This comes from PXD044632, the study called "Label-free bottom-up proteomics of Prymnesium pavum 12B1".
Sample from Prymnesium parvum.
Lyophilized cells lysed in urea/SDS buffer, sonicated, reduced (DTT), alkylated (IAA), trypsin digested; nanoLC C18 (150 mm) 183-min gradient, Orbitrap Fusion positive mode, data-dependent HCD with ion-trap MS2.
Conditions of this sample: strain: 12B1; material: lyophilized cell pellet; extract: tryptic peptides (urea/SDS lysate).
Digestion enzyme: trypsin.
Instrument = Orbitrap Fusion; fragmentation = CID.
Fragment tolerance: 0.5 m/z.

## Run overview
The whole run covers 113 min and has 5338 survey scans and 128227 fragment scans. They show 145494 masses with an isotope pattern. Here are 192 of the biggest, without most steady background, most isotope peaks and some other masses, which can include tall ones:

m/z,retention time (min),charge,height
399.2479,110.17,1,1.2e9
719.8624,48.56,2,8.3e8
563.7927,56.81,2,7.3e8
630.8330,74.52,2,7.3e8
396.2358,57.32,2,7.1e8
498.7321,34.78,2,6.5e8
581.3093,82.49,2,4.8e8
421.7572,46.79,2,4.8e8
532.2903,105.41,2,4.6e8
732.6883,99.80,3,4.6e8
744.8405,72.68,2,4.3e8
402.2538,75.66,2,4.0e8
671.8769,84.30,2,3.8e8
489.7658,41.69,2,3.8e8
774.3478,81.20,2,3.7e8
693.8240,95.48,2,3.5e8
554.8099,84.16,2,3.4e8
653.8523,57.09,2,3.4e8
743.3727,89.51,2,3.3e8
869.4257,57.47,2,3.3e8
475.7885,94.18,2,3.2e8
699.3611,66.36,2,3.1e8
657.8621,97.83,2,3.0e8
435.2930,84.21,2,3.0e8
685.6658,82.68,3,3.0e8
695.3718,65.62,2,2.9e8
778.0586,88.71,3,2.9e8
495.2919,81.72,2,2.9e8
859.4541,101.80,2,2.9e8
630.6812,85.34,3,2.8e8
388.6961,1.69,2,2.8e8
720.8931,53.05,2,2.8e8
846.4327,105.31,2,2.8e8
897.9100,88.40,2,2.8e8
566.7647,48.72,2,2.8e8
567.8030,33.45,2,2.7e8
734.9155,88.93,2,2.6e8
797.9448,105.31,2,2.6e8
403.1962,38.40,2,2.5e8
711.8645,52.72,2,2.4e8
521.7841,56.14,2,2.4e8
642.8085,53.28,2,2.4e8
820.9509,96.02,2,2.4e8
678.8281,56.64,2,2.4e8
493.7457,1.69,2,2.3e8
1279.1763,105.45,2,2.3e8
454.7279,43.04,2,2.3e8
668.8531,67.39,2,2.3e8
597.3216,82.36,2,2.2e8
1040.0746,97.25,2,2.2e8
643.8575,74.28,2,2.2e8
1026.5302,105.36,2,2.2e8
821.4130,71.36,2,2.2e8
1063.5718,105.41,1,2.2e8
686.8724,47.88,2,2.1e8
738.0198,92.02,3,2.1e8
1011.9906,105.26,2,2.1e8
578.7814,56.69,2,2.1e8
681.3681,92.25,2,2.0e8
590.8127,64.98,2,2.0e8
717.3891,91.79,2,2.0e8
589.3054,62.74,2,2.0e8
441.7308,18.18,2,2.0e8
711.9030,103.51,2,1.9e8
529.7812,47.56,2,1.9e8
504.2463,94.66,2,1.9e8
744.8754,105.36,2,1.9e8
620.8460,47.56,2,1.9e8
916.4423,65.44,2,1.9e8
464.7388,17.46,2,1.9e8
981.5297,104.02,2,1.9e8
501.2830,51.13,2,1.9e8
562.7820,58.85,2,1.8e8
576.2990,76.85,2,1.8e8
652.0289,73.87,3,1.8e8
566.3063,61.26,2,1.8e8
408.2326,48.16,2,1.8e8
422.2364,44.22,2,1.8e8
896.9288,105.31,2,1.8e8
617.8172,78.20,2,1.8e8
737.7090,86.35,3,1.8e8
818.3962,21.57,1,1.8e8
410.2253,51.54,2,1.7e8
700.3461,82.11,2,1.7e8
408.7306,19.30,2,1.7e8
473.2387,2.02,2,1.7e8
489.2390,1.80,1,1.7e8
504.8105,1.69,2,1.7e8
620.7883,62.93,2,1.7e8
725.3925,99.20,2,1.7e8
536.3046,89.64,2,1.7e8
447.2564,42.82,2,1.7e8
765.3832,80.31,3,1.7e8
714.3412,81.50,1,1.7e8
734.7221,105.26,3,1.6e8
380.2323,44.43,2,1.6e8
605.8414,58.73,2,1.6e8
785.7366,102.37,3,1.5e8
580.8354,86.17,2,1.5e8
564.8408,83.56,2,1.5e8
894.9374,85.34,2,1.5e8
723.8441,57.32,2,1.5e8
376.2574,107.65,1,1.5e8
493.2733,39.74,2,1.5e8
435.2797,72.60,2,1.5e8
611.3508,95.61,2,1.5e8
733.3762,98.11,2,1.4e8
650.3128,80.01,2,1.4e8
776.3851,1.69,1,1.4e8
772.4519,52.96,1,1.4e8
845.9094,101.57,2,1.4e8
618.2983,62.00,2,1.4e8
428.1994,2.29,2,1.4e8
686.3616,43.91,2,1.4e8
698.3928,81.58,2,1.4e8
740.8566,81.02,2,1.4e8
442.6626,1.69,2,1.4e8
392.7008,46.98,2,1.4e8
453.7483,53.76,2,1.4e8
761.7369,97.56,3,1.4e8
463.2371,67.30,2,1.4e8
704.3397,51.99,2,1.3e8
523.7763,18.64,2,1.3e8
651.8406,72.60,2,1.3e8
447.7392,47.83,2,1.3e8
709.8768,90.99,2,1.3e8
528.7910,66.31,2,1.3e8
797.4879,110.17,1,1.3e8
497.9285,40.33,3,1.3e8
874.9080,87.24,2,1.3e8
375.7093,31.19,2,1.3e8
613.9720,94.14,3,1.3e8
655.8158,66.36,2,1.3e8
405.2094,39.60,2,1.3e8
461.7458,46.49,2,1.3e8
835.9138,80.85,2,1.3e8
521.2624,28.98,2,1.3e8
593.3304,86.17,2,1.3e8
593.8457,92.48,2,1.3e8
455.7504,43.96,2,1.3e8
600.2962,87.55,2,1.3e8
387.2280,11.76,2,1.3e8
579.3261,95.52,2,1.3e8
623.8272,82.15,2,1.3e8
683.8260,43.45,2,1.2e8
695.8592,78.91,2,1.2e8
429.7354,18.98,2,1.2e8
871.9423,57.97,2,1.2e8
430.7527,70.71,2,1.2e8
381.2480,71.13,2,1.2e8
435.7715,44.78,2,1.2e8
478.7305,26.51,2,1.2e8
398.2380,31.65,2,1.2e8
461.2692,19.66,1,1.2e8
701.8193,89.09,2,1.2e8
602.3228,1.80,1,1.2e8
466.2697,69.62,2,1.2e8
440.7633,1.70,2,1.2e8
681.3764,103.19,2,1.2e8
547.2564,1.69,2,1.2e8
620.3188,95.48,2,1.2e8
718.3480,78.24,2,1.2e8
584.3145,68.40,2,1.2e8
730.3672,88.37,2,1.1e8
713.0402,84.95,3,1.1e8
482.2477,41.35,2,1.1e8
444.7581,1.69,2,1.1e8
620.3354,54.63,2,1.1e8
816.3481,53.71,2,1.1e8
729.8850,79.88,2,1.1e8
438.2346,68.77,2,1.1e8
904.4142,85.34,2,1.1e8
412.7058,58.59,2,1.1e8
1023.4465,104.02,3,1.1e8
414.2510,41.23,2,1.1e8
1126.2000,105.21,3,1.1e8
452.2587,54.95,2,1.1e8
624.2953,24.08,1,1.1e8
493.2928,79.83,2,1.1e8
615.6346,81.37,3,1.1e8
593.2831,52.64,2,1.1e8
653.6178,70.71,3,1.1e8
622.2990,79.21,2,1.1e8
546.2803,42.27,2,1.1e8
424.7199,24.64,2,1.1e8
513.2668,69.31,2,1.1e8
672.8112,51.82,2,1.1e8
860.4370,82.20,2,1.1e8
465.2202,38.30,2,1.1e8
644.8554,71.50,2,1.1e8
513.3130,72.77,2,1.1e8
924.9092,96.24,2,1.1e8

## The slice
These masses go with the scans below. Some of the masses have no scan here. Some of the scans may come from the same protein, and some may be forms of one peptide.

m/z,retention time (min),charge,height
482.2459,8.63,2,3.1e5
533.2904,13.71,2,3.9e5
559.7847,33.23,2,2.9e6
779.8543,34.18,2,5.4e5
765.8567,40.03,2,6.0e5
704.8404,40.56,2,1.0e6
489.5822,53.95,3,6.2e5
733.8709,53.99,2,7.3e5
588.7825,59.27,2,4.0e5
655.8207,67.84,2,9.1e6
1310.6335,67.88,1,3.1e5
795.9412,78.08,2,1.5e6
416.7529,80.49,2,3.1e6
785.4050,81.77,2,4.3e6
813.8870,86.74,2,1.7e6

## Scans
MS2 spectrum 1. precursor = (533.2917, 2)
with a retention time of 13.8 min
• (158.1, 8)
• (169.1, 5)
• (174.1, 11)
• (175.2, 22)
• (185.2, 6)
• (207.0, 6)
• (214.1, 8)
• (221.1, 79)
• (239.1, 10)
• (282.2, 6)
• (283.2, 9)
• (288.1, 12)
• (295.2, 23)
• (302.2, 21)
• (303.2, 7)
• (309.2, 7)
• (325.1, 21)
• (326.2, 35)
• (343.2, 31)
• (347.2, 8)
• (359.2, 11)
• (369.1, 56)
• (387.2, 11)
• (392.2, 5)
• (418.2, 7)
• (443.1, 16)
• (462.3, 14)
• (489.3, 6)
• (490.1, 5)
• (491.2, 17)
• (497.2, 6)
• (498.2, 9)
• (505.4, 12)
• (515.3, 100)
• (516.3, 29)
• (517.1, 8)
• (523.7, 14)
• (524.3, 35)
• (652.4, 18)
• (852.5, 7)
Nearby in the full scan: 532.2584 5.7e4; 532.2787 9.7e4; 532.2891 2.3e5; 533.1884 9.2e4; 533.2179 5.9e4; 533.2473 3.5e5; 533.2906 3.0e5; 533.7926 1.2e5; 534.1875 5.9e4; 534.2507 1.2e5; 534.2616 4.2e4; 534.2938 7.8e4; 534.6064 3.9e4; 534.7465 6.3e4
Potential peptides: {"AAAAEHQVLR": "99%"}
Source protein: PH domain-containing protein (AB1Y20_013426, A0AB34IFK5)
Fragment matches:
- 515.3: y4+
- 369.1: y3-H2O+
- 524.3: parent-H2O++
- 516.3: y4+ 13C
- 175.2: y1+
- 652.4: y5+
- 462.3: y8++
- 288.1: y2+
- 387.2: y3+
- 498.2: y4-NH3+ or y9++
- 214.1: b3+
- 158.1: y1-NH3+
- 852.5: y7+
- 497.2: y4-H2O+

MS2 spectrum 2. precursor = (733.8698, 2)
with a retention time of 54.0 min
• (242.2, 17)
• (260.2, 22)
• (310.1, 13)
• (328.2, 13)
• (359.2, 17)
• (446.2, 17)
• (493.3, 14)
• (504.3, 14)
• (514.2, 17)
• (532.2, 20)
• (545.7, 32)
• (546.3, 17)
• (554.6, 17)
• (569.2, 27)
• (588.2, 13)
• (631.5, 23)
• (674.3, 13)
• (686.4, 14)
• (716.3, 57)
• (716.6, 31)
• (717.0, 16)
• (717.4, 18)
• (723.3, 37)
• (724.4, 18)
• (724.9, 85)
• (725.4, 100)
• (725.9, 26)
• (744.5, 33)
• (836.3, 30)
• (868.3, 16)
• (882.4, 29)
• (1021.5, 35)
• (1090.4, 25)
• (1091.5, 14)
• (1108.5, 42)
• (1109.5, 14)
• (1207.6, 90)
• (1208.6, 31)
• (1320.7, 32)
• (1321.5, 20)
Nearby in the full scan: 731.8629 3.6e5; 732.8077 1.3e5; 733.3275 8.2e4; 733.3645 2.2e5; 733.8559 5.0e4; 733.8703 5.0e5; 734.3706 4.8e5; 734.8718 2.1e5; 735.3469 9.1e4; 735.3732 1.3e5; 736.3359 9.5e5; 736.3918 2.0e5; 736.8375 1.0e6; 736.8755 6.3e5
Potential peptides: {"RC(+57.02)NYELGQSVLK": "99%"}
Source protein: Phospholipid scramblase (AB1Y20_003080, A0AB34JD23)
Fragment matches:
- 1207.6: b10+
- 724.9: parent-H2O++
- 1108.5: b9+
- 723.3: b5+
- 1021.5: b8+
- 744.5: y7+
- 1320.7: b11+
- 1208.6: b10+ 13C
- 836.3: b6+
- 1090.4: b9-H2O+
- 631.5: y6+
- 260.2: y2+
- 1321.5: b11+ 13C
- 724.4: b5+ 13C
- 359.2: y3+
- 446.2: y4+
- 242.2: y2-H2O+
- 1109.5: b9+ 13C

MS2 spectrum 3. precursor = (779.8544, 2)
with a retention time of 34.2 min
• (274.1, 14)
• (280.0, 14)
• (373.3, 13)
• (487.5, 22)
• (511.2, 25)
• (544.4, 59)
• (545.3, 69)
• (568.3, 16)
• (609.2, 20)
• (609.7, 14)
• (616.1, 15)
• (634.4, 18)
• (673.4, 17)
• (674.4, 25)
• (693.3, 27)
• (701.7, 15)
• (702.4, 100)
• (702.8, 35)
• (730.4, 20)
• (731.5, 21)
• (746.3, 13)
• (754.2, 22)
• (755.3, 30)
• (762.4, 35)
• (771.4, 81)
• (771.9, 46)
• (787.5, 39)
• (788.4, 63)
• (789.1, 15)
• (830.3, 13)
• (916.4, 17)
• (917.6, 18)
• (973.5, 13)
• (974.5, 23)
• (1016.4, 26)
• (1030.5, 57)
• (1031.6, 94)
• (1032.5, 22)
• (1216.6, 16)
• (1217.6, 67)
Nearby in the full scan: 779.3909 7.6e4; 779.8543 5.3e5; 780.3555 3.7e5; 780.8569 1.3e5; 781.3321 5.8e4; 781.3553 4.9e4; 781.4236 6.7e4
Potential peptides: {"GVGEGEGGEGGEGGGVVR": "99%"}
Source protein: PH domain-containing protein (AB1Y20_013426, A0AB34IFK5)
Fragment matches:
- 544.4: y6+
- 1030.5: y12+
- 787.5: y9+
- 511.2: b6-H2O+
- 730.4: y8+
- 673.4: y7+ or y15++
- 916.4: y10+
- 1216.6: y14+
- 568.3: b7-H2O+
- 701.7: y16++
- 274.1: y2+
- 373.3: y3+
- 973.5: y11+

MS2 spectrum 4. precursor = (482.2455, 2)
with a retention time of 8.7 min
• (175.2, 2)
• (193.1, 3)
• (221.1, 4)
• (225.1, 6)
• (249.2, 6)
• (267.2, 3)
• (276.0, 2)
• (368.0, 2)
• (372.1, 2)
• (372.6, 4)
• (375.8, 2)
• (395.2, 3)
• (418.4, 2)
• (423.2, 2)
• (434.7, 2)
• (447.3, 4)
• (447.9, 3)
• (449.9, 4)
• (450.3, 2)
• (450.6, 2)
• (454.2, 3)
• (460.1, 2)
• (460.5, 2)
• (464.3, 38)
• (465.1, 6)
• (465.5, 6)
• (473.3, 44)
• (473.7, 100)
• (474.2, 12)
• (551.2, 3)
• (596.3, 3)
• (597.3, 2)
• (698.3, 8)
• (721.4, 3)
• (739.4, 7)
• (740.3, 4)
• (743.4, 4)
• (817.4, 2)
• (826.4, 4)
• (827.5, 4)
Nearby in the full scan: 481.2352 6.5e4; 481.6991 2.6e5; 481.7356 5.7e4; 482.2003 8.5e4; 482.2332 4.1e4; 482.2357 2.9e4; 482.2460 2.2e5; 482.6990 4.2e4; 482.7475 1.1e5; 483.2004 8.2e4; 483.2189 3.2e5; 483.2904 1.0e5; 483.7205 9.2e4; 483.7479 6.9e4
Potential peptides: {"HSGIYTASK": "99%"}
Source protein: endo-1,4-beta-xylanase (AB1Y20_017009, A0AB34IAX3)
Fragment matches:
- 473.7: parent-H2O++
- 739.4: y7+
- 225.1: b2+
- 826.4: y8+
- 740.3: y7+ 13C
- 551.2: y5-H2O+
- 395.2: b4+
- 721.4: y7-H2O+
- 817.4: b8+

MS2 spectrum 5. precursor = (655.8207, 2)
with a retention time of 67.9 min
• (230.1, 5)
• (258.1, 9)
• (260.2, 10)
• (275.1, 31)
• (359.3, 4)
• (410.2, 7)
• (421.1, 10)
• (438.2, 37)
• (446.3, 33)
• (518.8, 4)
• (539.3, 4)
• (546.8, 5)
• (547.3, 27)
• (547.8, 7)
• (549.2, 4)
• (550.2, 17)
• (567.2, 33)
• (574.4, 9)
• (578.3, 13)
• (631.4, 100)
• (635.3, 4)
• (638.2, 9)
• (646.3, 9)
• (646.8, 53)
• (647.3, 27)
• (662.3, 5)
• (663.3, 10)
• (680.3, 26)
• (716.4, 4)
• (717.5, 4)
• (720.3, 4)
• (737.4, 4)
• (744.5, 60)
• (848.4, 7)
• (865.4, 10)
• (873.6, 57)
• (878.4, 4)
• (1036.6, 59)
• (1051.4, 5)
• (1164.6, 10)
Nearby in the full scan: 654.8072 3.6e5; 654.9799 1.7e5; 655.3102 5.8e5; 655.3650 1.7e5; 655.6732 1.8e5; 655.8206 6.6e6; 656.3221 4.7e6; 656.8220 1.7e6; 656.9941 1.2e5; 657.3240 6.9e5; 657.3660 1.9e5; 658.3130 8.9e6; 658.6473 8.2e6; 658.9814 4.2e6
Compared with scan 2, the neutral mass is about 156.10 Da lighter. The peaks in common include that scan's y2+, y3+, y4+, y6+ and y7+. Moved by the same mass: that scan's b5+ to 567.2 (b4+ here), b6+ to 680.3 (b5+ here), b8+ to 865.4 (b7+ here), b10+ to 1051.4 (b9+ here), b11+ to 1164.6 (b10+ here).
Potential peptides: {"C(+57.02)NYELGQSVLK": "99%"}
Source protein: Phospholipid scramblase (AB1Y20_003080, A0AB34JD23)
Fragment matches:
- 631.4: y6+
- 744.5: y7+
- 1036.6: y9+
- 873.6: y8+
- 646.8: parent-H2O++
- 438.2: b3+
- 567.2: b4+
- 446.3: y4+
- 275.1: b2+
- 680.3: b5+
- 550.2: b4-NH3+
- 260.2: y2+
- 421.1: b3-NH3+
- 865.4: b7+
- 663.3: b5-NH3+
- 1164.6: b10+
- 258.1: b2-NH3+
- 574.4: y5+
- 848.4: b7-NH3+
- 410.2: a3+
- 1051.4: b9+
- 662.3: b5-H2O+
- 359.3: y3+
- 737.4: b6+
- 549.2: b4-H2O+
- 720.3: b6-NH3+
- 518.8: y9++
- 539.3: a4+

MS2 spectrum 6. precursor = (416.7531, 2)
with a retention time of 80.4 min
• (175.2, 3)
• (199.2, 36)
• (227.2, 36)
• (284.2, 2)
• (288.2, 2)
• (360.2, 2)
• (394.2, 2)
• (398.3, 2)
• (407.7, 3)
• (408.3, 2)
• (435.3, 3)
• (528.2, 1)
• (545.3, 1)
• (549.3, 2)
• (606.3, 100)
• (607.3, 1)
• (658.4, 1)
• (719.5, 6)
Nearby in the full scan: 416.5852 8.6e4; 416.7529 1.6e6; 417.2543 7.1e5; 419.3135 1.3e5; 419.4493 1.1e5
Potential peptides: {"LLGNFLR": "99%"}
Source protein: Imidazole glycerol phosphate synthase hisHF (AB1Y20_005915, A0AB34J075)
Fragment matches:
- 606.3: y5+
- 199.2: a2+
- 227.2: b2+
- 719.5: y6+
- 407.7: parent-H2O++
- 435.3: y3+
- 175.2: y1+
- 288.2: y2+
- 549.3: y4+
- 284.2: b3+
- 398.3: b4+
- 607.3: y5+ 13C
- 658.4: b6+

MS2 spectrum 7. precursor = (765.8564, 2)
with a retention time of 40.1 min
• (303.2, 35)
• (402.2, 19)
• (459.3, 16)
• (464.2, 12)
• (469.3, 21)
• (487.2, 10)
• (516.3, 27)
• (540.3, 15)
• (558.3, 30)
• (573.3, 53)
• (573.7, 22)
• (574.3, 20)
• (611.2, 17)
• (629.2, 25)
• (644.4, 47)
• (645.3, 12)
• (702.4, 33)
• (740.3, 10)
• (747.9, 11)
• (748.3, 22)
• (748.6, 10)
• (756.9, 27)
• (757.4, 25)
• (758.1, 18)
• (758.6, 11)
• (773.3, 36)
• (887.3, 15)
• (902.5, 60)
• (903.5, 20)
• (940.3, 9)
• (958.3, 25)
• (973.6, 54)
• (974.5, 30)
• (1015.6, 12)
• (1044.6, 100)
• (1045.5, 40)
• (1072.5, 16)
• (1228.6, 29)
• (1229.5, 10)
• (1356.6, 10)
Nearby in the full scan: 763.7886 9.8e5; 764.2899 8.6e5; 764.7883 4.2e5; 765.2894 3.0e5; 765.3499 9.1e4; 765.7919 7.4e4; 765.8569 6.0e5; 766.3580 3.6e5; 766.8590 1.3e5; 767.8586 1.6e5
Potential peptides: {"GASDGVAAEEAGGGVGAR": "99%"}
Source protein: PH domain-containing protein (AB1Y20_013426, A0AB34IFK5)
Fragment matches:
- 1044.6: y12+
- 902.5: y10+
- 973.6: y11+
- 573.3: y7+
- 644.4: y8+
- 1045.5: y12+ 13C
- 773.3: y9+
- 303.2: y3+
- 558.3: b7+
- 974.5: y11+ 13C
- 1228.6: b15+
- 756.9: parent-H2O++
- 516.3: y6+
- 958.3: b11+
- 629.2: b8+
- 469.3: b6-H2O+
- 903.5: y10+ 13C
- 402.2: y4+
- 611.2: b8-H2O+
- 459.3: y5+
- 1072.5: b13+
- 540.3: b7-H2O+
- 887.3: b10+
- 1015.6: b12+
- 645.3: y8+ 13C
- 487.2: b6+
- 1229.5: b15+ 13C
- 1356.6: b17+
- 740.3: b9-H2O+
- 940.3: b11-H2O+

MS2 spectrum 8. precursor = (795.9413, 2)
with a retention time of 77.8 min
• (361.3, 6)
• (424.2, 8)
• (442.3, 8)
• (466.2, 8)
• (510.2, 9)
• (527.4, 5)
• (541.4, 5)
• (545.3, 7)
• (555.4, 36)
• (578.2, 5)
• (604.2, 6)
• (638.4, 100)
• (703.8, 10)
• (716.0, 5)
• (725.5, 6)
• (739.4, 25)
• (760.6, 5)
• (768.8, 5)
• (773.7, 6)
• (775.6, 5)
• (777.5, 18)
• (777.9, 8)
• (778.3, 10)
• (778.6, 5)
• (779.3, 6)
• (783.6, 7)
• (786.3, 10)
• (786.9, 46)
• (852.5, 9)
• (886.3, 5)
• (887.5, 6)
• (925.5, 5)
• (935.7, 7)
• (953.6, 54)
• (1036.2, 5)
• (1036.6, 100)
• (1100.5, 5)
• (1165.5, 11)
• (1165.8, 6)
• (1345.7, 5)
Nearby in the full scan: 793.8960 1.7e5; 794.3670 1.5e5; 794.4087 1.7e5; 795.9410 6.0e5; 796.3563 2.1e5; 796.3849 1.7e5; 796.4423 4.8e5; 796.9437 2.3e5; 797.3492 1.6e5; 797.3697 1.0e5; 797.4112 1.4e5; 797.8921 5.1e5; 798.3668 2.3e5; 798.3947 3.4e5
Potential peptides: {"LALGAEPSLTPPPATR": "90%"}
Source protein: Imidazole glycerol phosphate synthase hisHF (AB1Y20_005915, A0AB34J075)
Fragment matches:
- 638.4: y6+
- 1036.6: y10+
- 953.6: b10+
- 786.9: parent-H2O++
- 555.4: b6+
- 739.4: b8+ or y7+
- 1165.5: y11+
- 703.8: y14++
- 852.5: y8+ or b9+
- 935.7: b10-H2O+
- 925.5: a10+
- 527.4: a6+
- 541.4: y5+

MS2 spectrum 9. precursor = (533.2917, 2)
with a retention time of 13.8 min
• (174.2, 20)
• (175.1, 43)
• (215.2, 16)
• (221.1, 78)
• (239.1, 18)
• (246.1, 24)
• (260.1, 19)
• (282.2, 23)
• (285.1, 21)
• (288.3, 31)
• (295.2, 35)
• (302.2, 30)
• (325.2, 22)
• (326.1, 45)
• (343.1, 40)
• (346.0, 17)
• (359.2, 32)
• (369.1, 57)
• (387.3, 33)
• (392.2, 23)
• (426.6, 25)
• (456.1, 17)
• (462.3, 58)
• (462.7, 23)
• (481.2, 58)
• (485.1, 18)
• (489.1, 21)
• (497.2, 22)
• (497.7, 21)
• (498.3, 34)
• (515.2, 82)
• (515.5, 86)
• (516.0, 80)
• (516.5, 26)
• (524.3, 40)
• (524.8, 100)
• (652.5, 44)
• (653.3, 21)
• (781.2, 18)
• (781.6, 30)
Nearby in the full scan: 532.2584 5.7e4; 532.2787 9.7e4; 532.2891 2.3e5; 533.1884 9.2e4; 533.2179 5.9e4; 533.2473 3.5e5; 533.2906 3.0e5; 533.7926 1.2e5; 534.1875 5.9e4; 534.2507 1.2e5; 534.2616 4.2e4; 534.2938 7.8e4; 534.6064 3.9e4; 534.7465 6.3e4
Same precursor as scan 1 and at about the same time. Shared peaks include that scan's y1+, y2+, y3+, y4+, y5+ and y8++.
Potential peptides: {"AAAAEHQVLR": "99%"}
Source protein: PH domain-containing protein (AB1Y20_013426, A0AB34IFK5)
Fragment matches:
- 515.5: y4+
- 462.3: y8++
- 652.5: y5+
- 175.1: y1+
- 524.3: parent-H2O++
- 387.3: y3+
- 288.3: y2+
- 781.6: y6+
- 285.1: b4+
- 653.3: y5+ 13C

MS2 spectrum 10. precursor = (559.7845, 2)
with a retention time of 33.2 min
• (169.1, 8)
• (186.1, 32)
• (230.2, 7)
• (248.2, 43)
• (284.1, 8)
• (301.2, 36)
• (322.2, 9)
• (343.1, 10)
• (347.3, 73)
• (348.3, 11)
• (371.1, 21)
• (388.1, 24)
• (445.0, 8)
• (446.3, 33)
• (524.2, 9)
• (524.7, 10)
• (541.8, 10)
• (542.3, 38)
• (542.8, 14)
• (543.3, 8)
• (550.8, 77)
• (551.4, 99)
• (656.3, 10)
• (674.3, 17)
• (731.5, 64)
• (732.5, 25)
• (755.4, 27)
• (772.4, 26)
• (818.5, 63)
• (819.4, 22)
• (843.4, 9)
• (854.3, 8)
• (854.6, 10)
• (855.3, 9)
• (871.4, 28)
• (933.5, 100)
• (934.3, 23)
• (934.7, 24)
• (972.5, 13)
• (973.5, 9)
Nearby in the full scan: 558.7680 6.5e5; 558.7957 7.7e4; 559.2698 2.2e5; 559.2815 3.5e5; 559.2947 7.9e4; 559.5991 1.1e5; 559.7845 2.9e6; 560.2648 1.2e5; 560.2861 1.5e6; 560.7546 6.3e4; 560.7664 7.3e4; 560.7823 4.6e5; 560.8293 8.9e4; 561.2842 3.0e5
Potential peptides: {"ANDSGDLVVTK": "99%"}
Source protein: Imidazole glycerol phosphate synthase hisHF (AB1Y20_005915, A0AB34J075)
Fragment matches:
- 933.5: y9+
- 550.8: parent-H2O++
- 347.3: y3+
- 731.5: y7+
- 818.5: y8+
- 248.2: y2+
- 301.2: b3+
- 446.3: y4+
- 186.1: b2+
- 871.4: b9+
- 755.4: b8-NH3+
- 772.4: b8+
- 732.5: y7+ 13C
- 388.1: b4+
- 934.3: y9+ 13C
- 819.4: y8+ 13C
- 371.1: b4-NH3+
- 674.3: y6+
- 972.5: b10+
- 656.3: b7-NH3+
- 843.4: a9+
- 973.5: b10+ 13C
- 169.1: b2-NH3+
- 284.1: b3-NH3+
- 445.0: b5+
- 854.3: b9-NH3+
- 230.2: y2-H2O+

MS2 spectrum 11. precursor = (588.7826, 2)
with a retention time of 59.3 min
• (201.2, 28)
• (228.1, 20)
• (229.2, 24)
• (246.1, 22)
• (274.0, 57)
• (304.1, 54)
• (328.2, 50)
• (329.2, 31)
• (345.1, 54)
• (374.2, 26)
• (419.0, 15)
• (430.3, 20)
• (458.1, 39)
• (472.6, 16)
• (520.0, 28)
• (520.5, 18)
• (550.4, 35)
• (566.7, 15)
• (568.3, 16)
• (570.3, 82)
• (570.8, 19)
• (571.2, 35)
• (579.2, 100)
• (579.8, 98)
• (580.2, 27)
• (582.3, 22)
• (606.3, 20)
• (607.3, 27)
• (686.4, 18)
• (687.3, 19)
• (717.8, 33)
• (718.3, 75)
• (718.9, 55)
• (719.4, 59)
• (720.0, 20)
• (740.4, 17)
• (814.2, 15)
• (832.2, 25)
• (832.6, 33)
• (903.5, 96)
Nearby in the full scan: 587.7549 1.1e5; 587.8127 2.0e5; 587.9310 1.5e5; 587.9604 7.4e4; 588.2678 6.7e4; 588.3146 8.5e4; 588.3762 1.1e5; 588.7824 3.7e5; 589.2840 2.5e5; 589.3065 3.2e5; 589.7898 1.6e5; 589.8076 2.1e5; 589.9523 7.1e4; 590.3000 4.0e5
Potential peptides: {"SWALQATDER": "99%"}
Source protein: PH domain-containing protein (AB1Y20_013426, A0AB34IFK5)
Fragment matches:
- 579.8: parent-H2O++
- 903.5: y8+
- 274.0: b2+
- 304.1: y2+
- 345.1: b3+
- 458.1: b4+
- 832.6: y7+
- 520.0: y4+
- 246.1: a2+
- 430.3: a4+
- 740.4: b7-H2O+
- 568.3: b5-H2O+
- 419.0: y3+

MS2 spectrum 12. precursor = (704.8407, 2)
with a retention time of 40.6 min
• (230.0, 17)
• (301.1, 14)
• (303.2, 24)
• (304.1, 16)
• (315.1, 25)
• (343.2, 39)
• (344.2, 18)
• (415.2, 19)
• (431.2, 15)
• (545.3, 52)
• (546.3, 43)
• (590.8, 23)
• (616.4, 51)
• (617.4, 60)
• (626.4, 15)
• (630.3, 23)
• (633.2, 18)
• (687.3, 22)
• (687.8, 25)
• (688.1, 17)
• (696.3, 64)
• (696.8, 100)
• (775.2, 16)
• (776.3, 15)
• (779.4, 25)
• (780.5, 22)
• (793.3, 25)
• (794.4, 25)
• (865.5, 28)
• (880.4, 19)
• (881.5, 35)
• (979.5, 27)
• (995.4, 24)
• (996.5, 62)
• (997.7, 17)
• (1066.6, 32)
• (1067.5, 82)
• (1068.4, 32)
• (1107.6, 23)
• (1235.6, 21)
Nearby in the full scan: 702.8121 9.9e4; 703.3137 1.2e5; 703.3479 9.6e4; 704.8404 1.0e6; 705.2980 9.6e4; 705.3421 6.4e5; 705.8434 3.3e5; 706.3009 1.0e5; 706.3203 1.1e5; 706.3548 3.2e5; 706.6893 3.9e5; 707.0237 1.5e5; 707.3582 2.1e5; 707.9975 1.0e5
Potential peptides: {"SAAIADTYANQGAR": "99%"}
Source protein: H(+)-exporting diphosphatase (AB1Y20_014898, A0AB34JW82)
Fragment matches:
- 696.8: parent-NH3++
- 696.3: parent-H2O++
- 545.3: y5+
- 616.4: y6+
- 343.2: b4+
- 1066.6: y10+
- 793.3: b8+
- 779.4: y7+
- 315.1: a4+
- 995.4: y9+
- 303.2: y3+
- 630.3: b7+
- 590.8: y11++
- 880.4: y8+
- 230.0: b3+
- 431.2: y4+

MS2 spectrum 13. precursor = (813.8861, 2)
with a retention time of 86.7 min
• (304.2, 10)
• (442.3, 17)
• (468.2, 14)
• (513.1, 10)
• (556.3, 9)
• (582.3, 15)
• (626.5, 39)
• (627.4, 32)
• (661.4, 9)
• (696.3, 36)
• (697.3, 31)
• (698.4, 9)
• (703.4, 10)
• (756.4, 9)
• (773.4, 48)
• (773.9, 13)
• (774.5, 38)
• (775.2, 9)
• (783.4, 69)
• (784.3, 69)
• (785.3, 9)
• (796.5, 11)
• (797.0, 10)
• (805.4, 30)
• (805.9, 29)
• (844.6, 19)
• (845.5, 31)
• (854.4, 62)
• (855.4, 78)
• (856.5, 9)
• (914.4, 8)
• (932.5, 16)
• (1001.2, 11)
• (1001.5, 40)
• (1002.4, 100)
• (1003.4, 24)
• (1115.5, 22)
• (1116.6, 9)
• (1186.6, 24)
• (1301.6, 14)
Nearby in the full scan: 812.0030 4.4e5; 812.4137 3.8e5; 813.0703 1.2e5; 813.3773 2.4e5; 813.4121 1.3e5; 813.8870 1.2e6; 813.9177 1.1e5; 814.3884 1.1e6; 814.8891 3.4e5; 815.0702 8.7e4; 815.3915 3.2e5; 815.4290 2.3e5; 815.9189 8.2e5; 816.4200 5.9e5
Potential peptides: {"LAAADALFASNDYER": "99%"}
Source protein: Regulator of microtubule dynamics protein 1 (AB1Y20_012947, A0AB34IJU6)
Fragment matches:
- 783.4: y6+
- 854.4: y7+
- 773.4: b8+
- 1001.5: y8+
- 626.5: b7+
- 696.3: y5+
- 844.6: b9+
- 442.3: b5+
- 582.3: y4+
- 304.2: y2+
- 513.1: b6+

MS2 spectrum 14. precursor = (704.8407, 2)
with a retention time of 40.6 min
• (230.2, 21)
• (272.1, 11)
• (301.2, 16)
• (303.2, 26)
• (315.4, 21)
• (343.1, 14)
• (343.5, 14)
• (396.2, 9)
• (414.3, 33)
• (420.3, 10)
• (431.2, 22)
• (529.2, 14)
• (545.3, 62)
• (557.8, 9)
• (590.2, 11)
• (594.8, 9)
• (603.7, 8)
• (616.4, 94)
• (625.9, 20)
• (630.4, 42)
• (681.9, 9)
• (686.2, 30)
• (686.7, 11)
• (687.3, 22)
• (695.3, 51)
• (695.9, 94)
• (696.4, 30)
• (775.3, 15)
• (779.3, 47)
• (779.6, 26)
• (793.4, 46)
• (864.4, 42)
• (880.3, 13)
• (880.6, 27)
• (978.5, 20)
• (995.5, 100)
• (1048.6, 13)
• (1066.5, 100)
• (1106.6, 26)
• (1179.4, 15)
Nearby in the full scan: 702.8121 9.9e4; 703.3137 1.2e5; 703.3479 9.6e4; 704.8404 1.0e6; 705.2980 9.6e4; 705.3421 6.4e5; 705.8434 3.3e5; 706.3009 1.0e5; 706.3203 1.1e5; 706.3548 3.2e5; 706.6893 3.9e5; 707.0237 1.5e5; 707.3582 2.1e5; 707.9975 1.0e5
Same precursor as scan 12 and at about the same time. Recurring here: scan 12's b8+, y3+, y4+, y5+, y6+, y7+, y9+ and y10+.
Potential peptides: {"SAAIADTYANQGAR": "99%"}
Source protein: H(+)-exporting diphosphatase (AB1Y20_014898, A0AB34JW82)
Fragment matches:
- 995.5: y9+
- 1066.5: y10+
- 616.4: y6+
- 695.9: parent-H2O++
- 545.3: y5+
- 779.3: y7+
- 793.4: b8+
- 630.4: b7+
- 864.4: b9+
- 414.3: b5+
- 303.2: y3+
- 1106.6: b11+
- 431.2: y4+
- 230.2: b3+
- 625.9: y12++
- 978.5: b10+
- 529.2: b6+
- 343.1: b4+
- 1048.6: y10-H2O+
- 590.2: y11++
- 396.2: b5-H2O+

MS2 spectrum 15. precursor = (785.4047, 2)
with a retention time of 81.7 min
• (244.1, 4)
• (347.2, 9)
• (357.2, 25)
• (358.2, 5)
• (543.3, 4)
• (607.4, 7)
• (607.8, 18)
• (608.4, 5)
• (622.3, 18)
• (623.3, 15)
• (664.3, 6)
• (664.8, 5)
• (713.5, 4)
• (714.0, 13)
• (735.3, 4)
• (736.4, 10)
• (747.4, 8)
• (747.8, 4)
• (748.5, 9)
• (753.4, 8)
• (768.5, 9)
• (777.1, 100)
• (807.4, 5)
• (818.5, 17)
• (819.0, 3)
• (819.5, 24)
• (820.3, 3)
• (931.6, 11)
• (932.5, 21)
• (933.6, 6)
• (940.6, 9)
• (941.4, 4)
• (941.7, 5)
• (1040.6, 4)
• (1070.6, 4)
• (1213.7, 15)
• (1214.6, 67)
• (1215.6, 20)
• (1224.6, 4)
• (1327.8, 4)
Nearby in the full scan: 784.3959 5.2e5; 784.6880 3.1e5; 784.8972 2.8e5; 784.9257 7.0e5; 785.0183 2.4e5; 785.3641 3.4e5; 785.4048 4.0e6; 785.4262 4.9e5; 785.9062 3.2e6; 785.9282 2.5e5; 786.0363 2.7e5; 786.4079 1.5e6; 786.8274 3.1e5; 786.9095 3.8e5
Potential peptides: {"QDLPNALATDAIAEK": "90%"}
Source protein: Uncharacterized protein (AB1Y20_011539, A0AB34IK26)
Fragment matches:
- 357.2: b3+
- 622.3: b6-NH3+
- 607.8: y12++
- 818.5: y8+
- 1213.7: y12+
- 931.6: y9+
- 347.2: y3+
- 747.4: y7+
- 358.2: b3+ 13C
- 735.3: b7-NH3+
- 244.1: b2+

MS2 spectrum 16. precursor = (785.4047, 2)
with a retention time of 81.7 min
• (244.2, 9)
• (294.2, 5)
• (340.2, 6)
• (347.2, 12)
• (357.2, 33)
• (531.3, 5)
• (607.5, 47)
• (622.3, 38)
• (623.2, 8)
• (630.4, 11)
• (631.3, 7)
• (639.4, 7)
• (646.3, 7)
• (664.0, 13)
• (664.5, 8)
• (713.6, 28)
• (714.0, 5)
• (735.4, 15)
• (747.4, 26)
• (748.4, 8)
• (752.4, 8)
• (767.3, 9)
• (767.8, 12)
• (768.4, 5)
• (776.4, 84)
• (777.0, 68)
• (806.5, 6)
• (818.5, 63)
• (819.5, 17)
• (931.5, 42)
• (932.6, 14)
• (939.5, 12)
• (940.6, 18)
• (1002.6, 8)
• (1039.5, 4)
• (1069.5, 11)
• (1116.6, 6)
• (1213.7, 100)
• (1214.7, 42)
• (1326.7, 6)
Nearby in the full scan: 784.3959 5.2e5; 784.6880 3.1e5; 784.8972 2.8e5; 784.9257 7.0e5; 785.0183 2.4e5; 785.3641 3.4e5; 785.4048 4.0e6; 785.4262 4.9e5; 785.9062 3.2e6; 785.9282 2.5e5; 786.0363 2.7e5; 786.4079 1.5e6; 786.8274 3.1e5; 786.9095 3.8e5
The same precursor as scan 15 and at about the same time. The peaks in common include scan 15's b2+, b3+, y3+, y7+, y8+, y9+, y12+ and y12++.
Potential peptides: {"QDLPNALATDAIAEK": "99%"}
Source protein: Uncharacterized protein (AB1Y20_011539, A0AB34IK26)
Fragment matches:
- 1213.7: y12+
- 776.4: parent-H2O++
- 818.5: y8+
- 607.5: y12++
- 1214.7: y12+ 13C
- 931.5: y9+
- 622.3: b6-NH3+
- 357.2: b3+
- 747.4: y7+
- 819.5: y8+ 13C
- 735.4: b7-NH3+
- 932.6: y9+ 13C
- 664.0: y13++
- 347.2: y3+
- 244.2: b2+
- 752.4: b7+
- 1002.6: y10+
- 748.4: y7+ 13C
- 623.2: b6-NH3+ 13C
- 639.4: b6+
- 646.3: y6+
- 1326.7: y13+
- 806.5: b8-NH3+
- 1116.6: y11+
- 340.2: b3-NH3+
- 531.3: y5+
- 1039.5: b10+

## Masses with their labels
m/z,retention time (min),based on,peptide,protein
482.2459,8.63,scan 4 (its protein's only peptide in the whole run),HSGIYTASK,"endo-1,4-beta-xylanase (A0AB34IAX3) (rests on one peptide)"
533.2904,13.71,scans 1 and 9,AAAAEHQVLR,PH domain-containing protein (A0AB34IFK5)
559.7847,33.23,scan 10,ANDSGDLVVTK,Imidazole glycerol phosphate synthase hisHF (A0AB34J075)
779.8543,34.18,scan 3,GVGEGEGGEGGEGGGVVR,PH domain-containing protein (A0AB34IFK5)
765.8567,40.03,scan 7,GASDGVAAEEAGGGVGAR,PH domain-containing protein (A0AB34IFK5)
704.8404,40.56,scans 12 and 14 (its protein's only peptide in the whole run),SAAIADTYANQGAR,H(+)-exporting diphosphatase (A0AB34JW82) (rests on one peptide)
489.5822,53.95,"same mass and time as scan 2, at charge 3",RC(+57.02)NYELGQSVLK,Phospholipid scramblase (A0AB34JD23)
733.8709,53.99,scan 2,RC(+57.02)NYELGQSVLK,Phospholipid scramblase (A0AB34JD23)
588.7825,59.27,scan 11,SWALQATDER,PH domain-containing protein (A0AB34IFK5)
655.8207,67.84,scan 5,C(+57.02)NYELGQSVLK,Phospholipid scramblase (A0AB34JD23)
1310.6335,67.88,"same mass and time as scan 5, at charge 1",C(+57.02)NYELGQSVLK,Phospholipid scramblase (A0AB34JD23)
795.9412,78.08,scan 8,LALGAEPSLTPPPATR,Imidazole glycerol phosphate synthase hisHF (A0AB34J075)
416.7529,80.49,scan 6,LLGNFLR,Imidazole glycerol phosphate synthase hisHF (A0AB34J075)
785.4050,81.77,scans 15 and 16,QDLPNALATDAIAEK,Uncharacterized protein (A0AB34IK26)
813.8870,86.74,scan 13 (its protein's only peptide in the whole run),LAAADALFASNDYER,Regulator of microtubule dynamics protein 1 (A0AB34IJU6) (rests on one peptide)

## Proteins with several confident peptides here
- Scans 1, 3, 7, 9 and 11: 4 peptides of PH domain-containing protein (AB1Y20_013426, A0AB34IFK5). These scans cover residues 202-219, 233-250, 339-348 and 605-614 of its 1545 residues.
- Scans 2 and 5: 2 peptides of Phospholipid scramblase (AB1Y20_003080, A0AB34JD23). These scans cover residues 62-73 of its 273 residues.
- Scans 6, 8 and 10: 3 peptides of Imidazole glycerol phosphate synthase hisHF (AB1Y20_005915, A0AB34J075). These scans cover residues 197-219 and 242-252 of its 547 residues.